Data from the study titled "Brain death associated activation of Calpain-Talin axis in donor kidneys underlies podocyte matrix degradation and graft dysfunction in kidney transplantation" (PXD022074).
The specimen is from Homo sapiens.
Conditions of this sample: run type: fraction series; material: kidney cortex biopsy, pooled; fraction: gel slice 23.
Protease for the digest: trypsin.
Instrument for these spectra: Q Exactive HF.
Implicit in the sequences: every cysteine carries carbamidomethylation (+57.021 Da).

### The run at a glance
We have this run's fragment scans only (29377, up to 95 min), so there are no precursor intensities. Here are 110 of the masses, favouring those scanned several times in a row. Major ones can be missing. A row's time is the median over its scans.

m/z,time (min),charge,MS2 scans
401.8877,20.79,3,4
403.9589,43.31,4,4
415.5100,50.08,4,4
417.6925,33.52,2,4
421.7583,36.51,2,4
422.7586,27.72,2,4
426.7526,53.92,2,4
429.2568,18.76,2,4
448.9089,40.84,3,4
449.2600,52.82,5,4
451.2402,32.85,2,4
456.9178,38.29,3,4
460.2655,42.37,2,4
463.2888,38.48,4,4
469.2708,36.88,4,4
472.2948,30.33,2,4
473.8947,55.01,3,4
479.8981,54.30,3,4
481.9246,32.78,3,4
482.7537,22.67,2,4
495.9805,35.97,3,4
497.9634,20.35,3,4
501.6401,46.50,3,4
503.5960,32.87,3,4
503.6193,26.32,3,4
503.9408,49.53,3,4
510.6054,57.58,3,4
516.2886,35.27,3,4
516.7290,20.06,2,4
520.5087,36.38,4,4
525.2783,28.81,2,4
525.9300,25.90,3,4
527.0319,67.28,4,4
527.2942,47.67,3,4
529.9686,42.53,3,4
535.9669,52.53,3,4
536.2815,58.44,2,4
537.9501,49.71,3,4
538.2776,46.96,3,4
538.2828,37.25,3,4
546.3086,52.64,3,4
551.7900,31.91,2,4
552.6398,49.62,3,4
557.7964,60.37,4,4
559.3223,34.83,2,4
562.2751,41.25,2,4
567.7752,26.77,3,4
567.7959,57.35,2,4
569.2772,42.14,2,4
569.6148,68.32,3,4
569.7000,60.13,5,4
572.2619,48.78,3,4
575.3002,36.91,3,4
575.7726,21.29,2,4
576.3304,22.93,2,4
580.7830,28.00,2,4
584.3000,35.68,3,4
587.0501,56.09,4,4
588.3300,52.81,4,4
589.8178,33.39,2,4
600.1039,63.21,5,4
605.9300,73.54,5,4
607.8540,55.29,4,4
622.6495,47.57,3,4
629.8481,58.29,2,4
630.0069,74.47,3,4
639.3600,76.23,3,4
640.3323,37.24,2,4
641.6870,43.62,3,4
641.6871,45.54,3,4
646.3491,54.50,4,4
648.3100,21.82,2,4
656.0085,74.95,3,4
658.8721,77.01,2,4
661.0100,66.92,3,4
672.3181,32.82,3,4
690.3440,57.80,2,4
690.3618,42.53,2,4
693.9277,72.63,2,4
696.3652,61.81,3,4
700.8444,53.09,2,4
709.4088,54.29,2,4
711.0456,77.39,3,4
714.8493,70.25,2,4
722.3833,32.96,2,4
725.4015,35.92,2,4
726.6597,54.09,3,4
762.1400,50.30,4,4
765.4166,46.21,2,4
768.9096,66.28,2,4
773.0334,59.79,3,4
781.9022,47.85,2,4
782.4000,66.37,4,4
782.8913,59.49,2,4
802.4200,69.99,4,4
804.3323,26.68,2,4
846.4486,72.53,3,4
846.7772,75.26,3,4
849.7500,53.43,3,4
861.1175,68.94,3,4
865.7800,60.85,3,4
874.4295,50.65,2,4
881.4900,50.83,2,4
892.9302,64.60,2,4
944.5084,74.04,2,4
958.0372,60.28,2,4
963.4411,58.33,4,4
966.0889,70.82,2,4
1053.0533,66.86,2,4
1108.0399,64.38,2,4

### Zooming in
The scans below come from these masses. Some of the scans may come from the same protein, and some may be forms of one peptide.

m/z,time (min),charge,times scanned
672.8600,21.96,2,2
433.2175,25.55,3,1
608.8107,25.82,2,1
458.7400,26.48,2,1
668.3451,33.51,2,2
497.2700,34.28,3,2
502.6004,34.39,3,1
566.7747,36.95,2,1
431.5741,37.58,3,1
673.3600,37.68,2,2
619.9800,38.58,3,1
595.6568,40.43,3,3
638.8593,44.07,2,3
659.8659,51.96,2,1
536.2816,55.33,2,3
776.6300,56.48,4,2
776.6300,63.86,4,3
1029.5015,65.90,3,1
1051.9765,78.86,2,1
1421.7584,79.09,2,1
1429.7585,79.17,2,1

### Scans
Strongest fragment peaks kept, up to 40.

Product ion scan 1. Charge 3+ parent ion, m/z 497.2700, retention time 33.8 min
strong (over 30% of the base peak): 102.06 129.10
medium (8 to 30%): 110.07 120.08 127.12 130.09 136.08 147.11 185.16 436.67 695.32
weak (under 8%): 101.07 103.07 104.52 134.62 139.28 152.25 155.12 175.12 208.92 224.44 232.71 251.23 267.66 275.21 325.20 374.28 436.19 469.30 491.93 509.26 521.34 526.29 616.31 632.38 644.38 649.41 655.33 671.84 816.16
Best candidate: (+26)-KLEEEGEQFVKK, 0.85
Source protein: Sterol carrier protein 2 (SCP2, P22307)
Assignments: y1 (147.11), y2 (275.21), y3 (374.28), y4 (521.34), y5 (649.41), y5^2 (325.20), b1 (155.12), b4 (526.29), b5 (655.33), y1-18 (129.10), y1-17 (130.09), y5-17 (632.38), b4-17 (509.26), b6-17 (695.32), a1 (127.12), Imm-Q (101.07), Imm-E (102.06), Imm-F (120.08)

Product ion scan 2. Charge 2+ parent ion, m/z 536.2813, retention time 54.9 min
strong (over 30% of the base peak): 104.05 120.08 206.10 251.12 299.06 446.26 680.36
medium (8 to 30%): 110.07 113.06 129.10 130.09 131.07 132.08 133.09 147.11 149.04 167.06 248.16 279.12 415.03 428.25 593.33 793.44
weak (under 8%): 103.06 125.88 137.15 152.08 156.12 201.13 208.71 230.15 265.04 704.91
Best candidate: MFLSFPTTK, 0.99
Source protein: Hemoglobin subunit alpha (HBA1, P69905) (or a close relative)
Assignments: y1 (147.11), y2 (248.16), y4 (446.26), y5 (593.33), y6 (680.36), y7 (793.44), b2 (279.12), y1-18 (129.10), y1-17 (130.09), y2-18 (230.15), y4-18 (428.25), a2 (251.12), internal-LS (201.13), Imm-M (104.05), Imm-F (120.08)

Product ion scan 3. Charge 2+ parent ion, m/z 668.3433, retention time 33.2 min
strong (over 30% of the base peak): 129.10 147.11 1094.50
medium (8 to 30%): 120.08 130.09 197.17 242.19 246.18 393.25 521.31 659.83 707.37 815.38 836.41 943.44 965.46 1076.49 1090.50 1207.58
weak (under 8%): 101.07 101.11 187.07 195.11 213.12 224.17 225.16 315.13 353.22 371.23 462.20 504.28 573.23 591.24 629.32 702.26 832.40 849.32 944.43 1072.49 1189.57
Best candidate: KLEEEGEQFVK, 0.99
Source protein: Sterol carrier protein 2 (SCP2, P22307)
Assignments: y1 (147.11), y2 (246.18), y3 (393.25), y4 (521.31), y6 (707.37), y7 (836.41), y8 (965.46), y9 (1094.50), y10 (1207.58), b2 (242.19), b3 (371.23), b5 (629.32), b7 (815.38), b8 (943.44), b9 (1090.50), b10 (1189.57), y1-18 (129.10), y1-17 (130.09), y4-17 (504.28), y9-18 (1076.49), b2-18 (224.17), b2-17 (225.16), b3-18 (353.22), b9-18 (1072.49), a1 (101.11), prec-17^2 (659.83), internal-EG (187.07), internal-GEQ (315.13), internal-GEQF (462.20), Imm-Q (101.07), Imm-F (120.08)

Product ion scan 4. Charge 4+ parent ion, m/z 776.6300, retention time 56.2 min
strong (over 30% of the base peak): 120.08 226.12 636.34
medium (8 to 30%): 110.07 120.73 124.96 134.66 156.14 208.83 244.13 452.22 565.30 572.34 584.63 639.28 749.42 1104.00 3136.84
Best candidate: GSVLPNSDKKADCTITMADSDFLALM(ox)TGK as its M+1 isotope, 0.60
Source protein: Sterol carrier protein 2 (SCP2, P22307), if the peptide is right
Assignments: y4 (452.22), y5 (565.30), y6 (636.34), y7 (749.42), b3 (244.13), b21^2 (1104.00), b3-18 (226.12), Imm-F (120.08)

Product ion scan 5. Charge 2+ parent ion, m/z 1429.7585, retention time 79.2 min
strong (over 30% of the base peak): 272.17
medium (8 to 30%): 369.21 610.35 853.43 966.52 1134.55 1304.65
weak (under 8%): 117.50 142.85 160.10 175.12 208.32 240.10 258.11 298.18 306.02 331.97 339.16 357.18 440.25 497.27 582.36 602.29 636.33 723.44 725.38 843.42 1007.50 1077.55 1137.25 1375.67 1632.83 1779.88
Best candidate: (ac)-AGSVPSLAAGLLFGSLAGLGAYQLSQDPR, 0.90
Source protein: Transmembrane protein 14C (TMEM14C, Q9P0S9)
Assignments: y1 (175.12), y2 (272.17), y5 (602.29), y7 (843.42), y9 (1077.55), y10 (1134.55), y12 (1304.65), y13 (1375.67), y16 (1632.83), y17 (1779.88), b3 (258.11), b4 (357.18), b8 (725.38), b10 (853.43), b11 (966.52), b3-18 (240.10), b4-18 (339.16), b7-18 (636.33), internal-PSL (298.18), internal-PSLA (369.21), internal-PSLAA (440.25), internal-PSLAAG (497.27)

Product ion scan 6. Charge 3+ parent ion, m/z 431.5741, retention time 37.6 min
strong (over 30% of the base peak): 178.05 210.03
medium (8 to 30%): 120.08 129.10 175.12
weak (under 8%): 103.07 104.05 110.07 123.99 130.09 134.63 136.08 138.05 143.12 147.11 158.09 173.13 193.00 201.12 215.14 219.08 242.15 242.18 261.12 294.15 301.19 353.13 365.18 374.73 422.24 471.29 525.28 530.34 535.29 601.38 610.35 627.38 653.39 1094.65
Best candidate: LKITGNMGLAM(ox)K, 0.90
Source protein: Sterol carrier protein 2 (SCP2, P22307)
Assignments: y1 (147.11), y2 (294.15), y3 (365.18), y5 (535.29), b2 (242.18), b6 (627.38), y1-18 (129.10), y1-17 (130.09), y3-64 (301.19), y5-64 (471.29), b6-17 (610.35), Imm-M (104.05)

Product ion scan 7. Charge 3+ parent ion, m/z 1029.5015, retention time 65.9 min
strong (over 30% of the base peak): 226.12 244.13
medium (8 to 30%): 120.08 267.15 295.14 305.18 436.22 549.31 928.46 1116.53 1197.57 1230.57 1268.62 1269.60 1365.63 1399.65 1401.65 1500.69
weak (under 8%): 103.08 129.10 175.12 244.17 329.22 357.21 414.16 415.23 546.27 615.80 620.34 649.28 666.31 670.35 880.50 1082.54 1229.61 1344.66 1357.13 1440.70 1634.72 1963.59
Best candidate: GSVLPNSDKKADCTITMADSDFLALMTGK, 0.90
Source protein: Sterol carrier protein 2 (SCP2, P22307)
Assignments: y3 (305.18), y4 (436.22), y5 (549.31), y6 (620.34), y8 (880.50), y10 (1082.54), y11 (1197.57), y12 (1268.62), y13 (1399.65), y14 (1500.69), y25^2 (1365.63), b3 (244.13), b4 (357.21), b24^2 (1269.60), y1-18 (129.10), y25-17^2 (1357.13), b3-18 (226.12), a4 (329.22), internal-PNSD (414.16), internal-PNSDKK (670.35), Imm-F (120.08)

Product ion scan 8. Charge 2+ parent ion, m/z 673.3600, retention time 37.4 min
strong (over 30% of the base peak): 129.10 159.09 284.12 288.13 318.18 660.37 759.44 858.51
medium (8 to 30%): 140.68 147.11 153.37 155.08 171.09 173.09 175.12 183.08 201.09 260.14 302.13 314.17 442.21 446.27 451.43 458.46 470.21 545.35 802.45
Best candidate: EATWVVDVKNGK, 0.99
Source protein: Sterol carrier protein 2 (SCP2, P22307)
Assignments: y1 (147.11), y3 (318.18), y4 (446.27), y5 (545.35), y6 (660.37), y7 (759.44), y8 (858.51), b2 (201.09), b3 (302.13), y1-18 (129.10), b2-18 (183.08), b3-18 (284.12), b4-18 (470.21), a2 (173.09), internal-TW-28 (260.14), internal-TW (288.13), internal-VVD (314.17), Imm-W (159.09)

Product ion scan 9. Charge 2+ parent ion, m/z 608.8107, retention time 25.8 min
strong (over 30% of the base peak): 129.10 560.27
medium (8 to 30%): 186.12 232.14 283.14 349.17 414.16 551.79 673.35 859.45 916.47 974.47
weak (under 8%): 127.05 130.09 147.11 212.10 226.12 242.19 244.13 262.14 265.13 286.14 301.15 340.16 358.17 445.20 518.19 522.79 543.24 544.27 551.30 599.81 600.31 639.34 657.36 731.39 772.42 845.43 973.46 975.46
Best candidate: N(deam)GKGSVLPNSDK, 0.99
Source protein: Sterol carrier protein 2 (SCP2, P22307)
Assignments: y1 (147.11), y2 (262.14), y3 (349.17), y5 (560.27), y6 (673.35), y7 (772.42), y8 (859.45), y9 (916.47), y10^2 (522.79), y11^2 (551.30), b3 (301.15), b4 (358.17), b5 (445.20), b6 (544.27), b7 (657.36), y1-18 (129.10), y1-17 (130.09), y2-18 (244.13), y5-17 (543.24), b3-18 (283.14), b4-18 (340.16), b7-18 (639.34), prec-18^2 (599.81), prec-17^2 (600.31), internal-GK (186.12), internal-PN (212.10), internal-PNSD (414.16)

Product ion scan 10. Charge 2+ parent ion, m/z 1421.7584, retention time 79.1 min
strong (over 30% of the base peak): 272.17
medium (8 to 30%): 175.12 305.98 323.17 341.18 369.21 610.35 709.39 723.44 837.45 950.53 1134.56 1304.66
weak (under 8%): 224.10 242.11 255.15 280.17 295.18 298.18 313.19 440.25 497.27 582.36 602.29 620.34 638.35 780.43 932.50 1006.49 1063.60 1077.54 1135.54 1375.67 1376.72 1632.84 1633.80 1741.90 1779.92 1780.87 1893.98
Against scan 5, the neutral mass is about 16.00 Da lighter. The peaks in common include scan 5's y1, y2, y5, y9, y10, y12, y16 and y17. Shifted by that mass: scan 5's b3 to 242.11, b4 to 341.18, b8 to 709.39, b10 to 837.45, b11 to 950.53.
Best candidate: (+26)-AGSVPSLAAGLLFGSLAGLGAYQLSQDPR, 0.90
Source protein: Transmembrane protein 14C (TMEM14C, Q9P0S9)
Assignments: y1 (175.12), y2 (272.17), y5 (602.29), y8 (1006.49), y9 (1077.54), y10 (1134.56), y12 (1304.66), y16 (1632.84), y17 (1779.92), b3 (242.11), b4 (341.18), b7 (638.35), b8 (709.39), b9 (780.43), b10 (837.45), b11 (950.53), b12 (1063.60), y2-17 (255.15), b3-18 (224.10), b4-18 (323.17), b7-18 (620.34), b11-18 (932.50), a4 (313.19), a7 (610.35), internal-PSL (298.18), internal-PSLA (369.21), internal-PSLAA (440.25), internal-PSLAAG (497.27)

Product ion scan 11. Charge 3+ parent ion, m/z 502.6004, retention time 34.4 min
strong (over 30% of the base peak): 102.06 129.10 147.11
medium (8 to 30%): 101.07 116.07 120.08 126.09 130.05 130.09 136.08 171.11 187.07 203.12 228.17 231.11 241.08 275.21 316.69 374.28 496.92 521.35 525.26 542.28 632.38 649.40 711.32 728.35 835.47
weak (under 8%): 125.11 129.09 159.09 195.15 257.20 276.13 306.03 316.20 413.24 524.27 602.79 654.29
Against scan 1, the neutral mass is about 15.99 Da heavier. Shared peaks include scan 1's y1, y2, y3, y4 and y5. Shifted by that mass: scan 1's b1 to 171.11, b4 to 542.28.
Best candidate: (ac)-KLEEEGEQFVKK, 0.90
Source protein: Sterol carrier protein 2 (SCP2, P22307)
Assignments: y1 (147.11), y2 (275.21), y3 (374.28), y4 (521.35), y5 (649.40), y7 (835.47), b1 (171.11), b3 (413.24), b4 (542.28), b6 (728.35), y1-18 (129.10), y1-17 (130.09), y2-18 (257.20), y5-17 (632.38), y5-17^2 (316.69), y10-18^2 (602.79), b4-18 (524.27), b4-17 (525.26), b5-17 (654.29), b6-17 (711.32), prec-17^3 (496.92), internal-EG (187.07), internal-VK (228.17), internal-QF (276.13), Imm-Q (101.07), Imm-E (102.06), Imm-F (120.08)

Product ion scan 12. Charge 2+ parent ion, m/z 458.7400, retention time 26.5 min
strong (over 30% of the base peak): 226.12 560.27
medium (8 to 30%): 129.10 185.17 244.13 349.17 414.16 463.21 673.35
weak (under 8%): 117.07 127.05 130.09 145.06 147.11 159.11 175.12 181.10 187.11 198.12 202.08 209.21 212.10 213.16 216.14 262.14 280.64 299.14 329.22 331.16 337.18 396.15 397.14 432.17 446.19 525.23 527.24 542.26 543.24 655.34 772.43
Relative to scan 9, the neutral mass is about 300.14 Da lighter. Recurring here: scan 9's y1, y2, y3, y5, y6 and y7. Moved by the same mass: that scan's b5 to 145.06 (b2 here), b6 to 244.13 (b3 here).
Best candidate: GSVLPNSDK, 0.99
Source protein: Sterol carrier protein 2 (SCP2, P22307)
Assignments: y1 (147.11), y2 (262.14), y3 (349.17), y4 (463.21), y5 (560.27), y5^2 (280.64), y6 (673.35), y6^2 (337.18), y7 (772.43), b2 (145.06), b3 (244.13), b7 (655.34), y1-18 (129.10), y1-17 (130.09), y3-18 (331.16), y4-17 (446.19), y5-18 (542.26), y5-17 (543.24), b2-18 (127.05), b3-18 (226.12), a2 (117.07), a3 (216.14), internal-SV-28 (159.11), internal-VL-28 (185.17), internal-SV (187.11), internal-NS (202.08), internal-PN (212.10), internal-VL (213.16), internal-PNS (299.14), internal-PNSD (414.16)

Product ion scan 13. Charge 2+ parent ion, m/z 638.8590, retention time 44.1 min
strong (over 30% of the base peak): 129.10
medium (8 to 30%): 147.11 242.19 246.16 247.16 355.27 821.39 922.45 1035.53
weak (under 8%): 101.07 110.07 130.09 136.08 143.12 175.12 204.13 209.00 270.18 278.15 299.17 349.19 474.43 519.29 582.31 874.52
Compared with scan 6, the neutral mass is about 16.00 Da lighter. Shared peaks include that scan's b2 and y1. Shifted by that mass: that scan's y2 to 278.15, y3 to 349.19, y5 to 519.29.
Best candidate: LKITGNMGLAMK, 0.99
Source protein: Sterol carrier protein 2 (SCP2, P22307)
Assignments: y1 (147.11), y2 (278.15), y3 (349.19), y5 (519.29), y8 (821.39), y9 (922.45), y10 (1035.53), y11^2 (582.31), b2 (242.19), b3 (355.27), y1-18 (129.10), y1-17 (130.09)

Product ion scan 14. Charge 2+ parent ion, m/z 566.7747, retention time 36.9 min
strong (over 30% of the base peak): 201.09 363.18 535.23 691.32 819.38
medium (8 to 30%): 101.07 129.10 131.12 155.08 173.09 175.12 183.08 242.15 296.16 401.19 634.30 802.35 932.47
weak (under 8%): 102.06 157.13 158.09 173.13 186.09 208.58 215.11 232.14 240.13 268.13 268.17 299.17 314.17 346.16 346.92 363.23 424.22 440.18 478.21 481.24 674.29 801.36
Best candidate: EALQGVGDMGR, 0.99
Source protein: Serum amyloid A-4 protein (SAA4, P35542)
Assignments: y1 (175.12), y2 (232.14), y3 (363.18), y4 (478.21), y5 (535.23), y6 (634.30), y7 (691.32), y8 (819.38), y9 (932.47), b2 (201.09), b3 (314.17), y1-17 (158.09), y2-17 (215.11), y3-17 (346.16), y7-17 (674.29), y8-18 (801.36), y8-17 (802.35), y8-18^2 (401.19), b2-18 (183.08), b3-18 (296.16), b4-18 (424.22), b5-18 (481.24), a1 (102.06), a2 (173.09), internal-QG (186.09), internal-LQ (242.15), internal-LQG (299.17), Imm-Q (101.07)

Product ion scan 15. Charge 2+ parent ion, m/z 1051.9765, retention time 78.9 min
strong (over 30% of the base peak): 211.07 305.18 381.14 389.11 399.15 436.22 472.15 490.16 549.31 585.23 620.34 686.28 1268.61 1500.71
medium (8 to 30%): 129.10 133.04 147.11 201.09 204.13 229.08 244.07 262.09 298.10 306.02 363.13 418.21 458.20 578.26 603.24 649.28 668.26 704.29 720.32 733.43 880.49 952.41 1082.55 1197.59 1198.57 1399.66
Against scan 7, the neutral mass is about 983.54 Da lighter. Recurring here: scan 7's y5, y6, y8, y10, y11, y12, y13 and y14.
Best candidate: (ac)-ADCTITMADSDFLALMTGK, 0.90
Source protein: Sterol carrier protein 2 (SCP2, P22307)
Assignments: y1 (147.11), y2 (204.13), y3 (305.18), y4 (436.22), y5 (549.31), y6 (620.34), y7 (733.43), y8 (880.49), y10 (1082.55), y11 (1197.59), y12 (1268.61), y13 (1399.66), y14 (1500.71), b2 (229.08), b3 (389.11), b4 (490.16), b5 (603.24), b6 (704.29), y1-18 (129.10), y4-18 (418.21), b2-18 (211.07), b4-18 (472.15), b5-18 (585.23), b6-18 (686.28), a2 (201.09), internal-CT-18 (244.07), internal-CT (262.09), Imm-C(cam) (133.04)

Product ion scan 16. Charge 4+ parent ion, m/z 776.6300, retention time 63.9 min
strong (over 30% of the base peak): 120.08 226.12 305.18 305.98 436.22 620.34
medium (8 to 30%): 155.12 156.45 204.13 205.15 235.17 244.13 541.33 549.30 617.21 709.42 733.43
Best candidate: GSVLPNSDKKADCTITM(ox)ADSDFLALMTGK as its M+1 isotope, 0.85
Source protein: Sterol carrier protein 2 (SCP2, P22307)
Assignments: y2 (204.13), y3 (305.18), y4 (436.22), y5 (549.30), y6 (620.34), y7 (733.43), b3 (244.13), b3-18 (226.12), Imm-F (120.08)

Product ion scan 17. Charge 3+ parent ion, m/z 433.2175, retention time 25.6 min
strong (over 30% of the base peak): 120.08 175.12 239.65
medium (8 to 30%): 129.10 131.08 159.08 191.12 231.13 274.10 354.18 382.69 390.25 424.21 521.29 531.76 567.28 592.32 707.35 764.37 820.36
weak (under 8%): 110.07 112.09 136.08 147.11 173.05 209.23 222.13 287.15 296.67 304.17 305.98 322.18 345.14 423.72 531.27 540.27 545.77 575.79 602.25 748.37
Best candidate: FATDRNDFRR, 0.95
Source protein: Mitochondrial import receptor subunit TOM6 homolog (TOMM6, Q96B49)
Assignments: y1 (175.12), y3^2 (239.65), y5 (707.35), y5^2 (354.18), y8^2 (540.27), y9^2 (575.79), b7 (820.36), y3-17^2 (231.13), y6-17^2 (423.72), y8-18^2 (531.27), y8-17^2 (531.76), y9-17^2 (567.28), a2 (191.12), internal-FR (304.17), Imm-R-17 (112.09), Imm-F (120.08)

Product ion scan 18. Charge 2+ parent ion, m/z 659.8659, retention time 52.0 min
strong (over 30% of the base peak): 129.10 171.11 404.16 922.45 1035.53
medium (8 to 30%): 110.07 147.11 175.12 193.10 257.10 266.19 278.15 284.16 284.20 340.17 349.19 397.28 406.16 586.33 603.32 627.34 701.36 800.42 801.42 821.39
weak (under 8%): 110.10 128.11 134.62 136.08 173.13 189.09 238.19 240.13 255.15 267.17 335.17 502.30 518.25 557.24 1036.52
Against scan 13, this peptide measures about 42.01 Da heavier. The peaks in common include that scan's y1, y2, y3, y8, y9 and y10. Shifted by that mass: scan 13's b2 to 284.20, b3 to 397.28.
Best candidate: (ac)-LKITGNMGLAMK, 0.75 / LK(ac)ITGNMGLAMK, 0.10
Same sequence; the site is what is uncertain.
Source protein: Sterol carrier protein 2 (SCP2, P22307)
Assignments for the first candidate: y1 (147.11), y2 (278.15), y3 (349.19), y8 (821.39), y9 (922.45), y10 (1035.53), b2 (284.20), b3 (397.28), b7 (800.42), y1-18 (129.10), b2-18 (266.19), b2-17 (267.17), a1 (128.11)

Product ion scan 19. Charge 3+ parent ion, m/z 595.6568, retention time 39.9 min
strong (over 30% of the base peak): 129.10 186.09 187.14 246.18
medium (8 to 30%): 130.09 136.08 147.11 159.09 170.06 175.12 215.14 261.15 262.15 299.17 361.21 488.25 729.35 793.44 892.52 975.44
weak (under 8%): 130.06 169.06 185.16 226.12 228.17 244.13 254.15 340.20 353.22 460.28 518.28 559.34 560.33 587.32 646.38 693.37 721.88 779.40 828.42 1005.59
Best candidate: VKDGPGGKEATWVVDVK, 0.99
Source protein: Sterol carrier protein 2 (SCP2, P22307)
Assignments: y1 (147.11), y2 (246.18), y3 (361.21), y5 (559.34), y13^2 (693.37), y14^2 (721.88), y15^2 (779.40), b2 (228.17), y1-18 (129.10), y1-17 (130.09), internal-PGGK (340.20), Imm-W (159.09)

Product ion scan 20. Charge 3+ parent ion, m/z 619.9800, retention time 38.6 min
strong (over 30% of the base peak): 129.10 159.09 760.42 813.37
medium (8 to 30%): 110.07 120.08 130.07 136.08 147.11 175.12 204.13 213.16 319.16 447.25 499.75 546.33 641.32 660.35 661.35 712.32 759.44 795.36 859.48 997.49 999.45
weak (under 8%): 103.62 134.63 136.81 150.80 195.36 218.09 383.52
Best candidate: DGPGGKEATWVVDVKN(deam)GK, 0.98
Source protein: Sterol carrier protein 2 (SCP2, P22307)
Assignments: y1 (147.11), y2 (204.13), y3 (319.16), y4 (447.25), y5 (546.33), y6 (661.35), y7 (760.42), y8 (859.48), b8 (712.32), b9 (813.37), b10 (999.45), y1-18 (129.10), b9-18 (795.36), Imm-W (159.09)

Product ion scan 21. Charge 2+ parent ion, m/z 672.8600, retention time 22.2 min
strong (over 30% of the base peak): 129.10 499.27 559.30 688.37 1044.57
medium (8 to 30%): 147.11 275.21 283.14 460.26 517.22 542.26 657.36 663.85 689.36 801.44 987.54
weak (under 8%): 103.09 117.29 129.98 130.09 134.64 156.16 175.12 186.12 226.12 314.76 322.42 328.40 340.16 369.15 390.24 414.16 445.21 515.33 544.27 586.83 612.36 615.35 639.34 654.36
Compared with scan 9, this peptide measures about 128.10 Da heavier. Recurring here: that scan's b5, b6, b7 and y1. Shifted by that mass: that scan's y2 to 390.24 (y3 here), y5 to 688.37 (y6 here), y6 to 801.44 (y7 here), y8 to 987.54 (y9 here), y9 to 1044.57 (y10 here).
Best candidate: N(deam)GKGSVLPNSDKK, 0.99
Source protein: Sterol carrier protein 2 (SCP2, P22307)
Assignments: y1 (147.11), y2 (275.21), y3 (390.24), y6 (688.37), y7 (801.44), y9 (987.54), y10 (1044.57), y11^2 (586.83), y12^2 (615.35), b5 (445.21), b6 (544.27), b7 (657.36), y1-18 (129.10), y1-17 (130.09), b3-18 (283.14), b4-18 (340.16), b7-18 (639.34), prec-18^2 (663.85), internal-GK (186.12), internal-PNSD (414.16), internal-PNSDK (542.26)

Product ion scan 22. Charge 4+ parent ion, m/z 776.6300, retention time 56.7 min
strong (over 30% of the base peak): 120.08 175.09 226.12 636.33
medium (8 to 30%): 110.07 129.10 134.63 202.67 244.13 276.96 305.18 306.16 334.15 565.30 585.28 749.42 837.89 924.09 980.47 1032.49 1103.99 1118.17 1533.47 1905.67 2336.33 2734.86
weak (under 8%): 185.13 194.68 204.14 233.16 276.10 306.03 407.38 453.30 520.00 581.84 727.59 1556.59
Best candidate: GSVLPNSDKKADCTITMADSDFLALM(ox)TGK as its M+1 isotope, 0.90
Source protein: Sterol carrier protein 2 (SCP2, P22307)
Assignments: y2 (204.14), y3 (305.18), y5 (565.30), y6 (636.33), y7 (749.42), b3 (244.13), b21^2 (1103.99), y1-18 (129.10), b3-18 (226.12), internal-LA (185.13), Imm-F (120.08)

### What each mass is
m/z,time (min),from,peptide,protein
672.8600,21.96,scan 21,N(deam)GKGSVLPNSDKK,SCP2
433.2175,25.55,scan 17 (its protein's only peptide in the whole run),FATDRNDFRR,TOMM6 (rests on one peptide)
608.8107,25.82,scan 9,N(deam)GKGSVLPNSDK,SCP2
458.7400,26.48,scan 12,GSVLPNSDK,SCP2
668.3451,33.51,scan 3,KLEEEGEQFVK,SCP2
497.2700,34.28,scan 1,(+26)-KLEEEGEQFVKK,SCP2
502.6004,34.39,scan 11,(ac)-KLEEEGEQFVKK,SCP2
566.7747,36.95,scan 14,EALQGVGDMGR,SAA4
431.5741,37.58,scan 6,LKITGNMGLAM(ox)K,SCP2
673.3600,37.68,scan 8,EATWVVDVKNGK,SCP2
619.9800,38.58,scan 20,DGPGGKEATWVVDVKN(deam)GK,SCP2
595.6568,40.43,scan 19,VKDGPGGKEATWVVDVK,SCP2
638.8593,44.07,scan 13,LKITGNMGLAMK,SCP2
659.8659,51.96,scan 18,(ac)-LKITGNMGLAMK (site uncertain),SCP2
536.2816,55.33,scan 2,MFLSFPTTK,HBA1 (or a close relative)
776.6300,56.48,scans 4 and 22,GSVLPNSDKKADCTITMADSDFLALM(ox)TGK as its M+1 isotope,SCP2
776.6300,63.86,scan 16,GSVLPNSDKKADCTITM(ox)ADSDFLALMTGK as its M+1 isotope,SCP2
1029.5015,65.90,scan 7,GSVLPNSDKKADCTITMADSDFLALMTGK,SCP2
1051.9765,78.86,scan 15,(ac)-ADCTITMADSDFLALMTGK,SCP2
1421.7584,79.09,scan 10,(+26)-AGSVPSLAAGLLFGSLAGLGAYQLSQDPR,TMEM14C
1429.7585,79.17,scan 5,(ac)-AGSVPSLAAGLLFGSLAGLGAYQLSQDPR,TMEM14C

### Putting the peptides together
- Scans 1, 3, 6, 7, 8, 9, 11, 12, 13, 15, 16, 18, 19, 20, 21 and 22: 11 peptides of Sterol carrier protein 2 (SCP2, P22307). These scans cover residues 443-454, 463-511 and 523-534 of its 547 residues. Scan 4 may belong here too.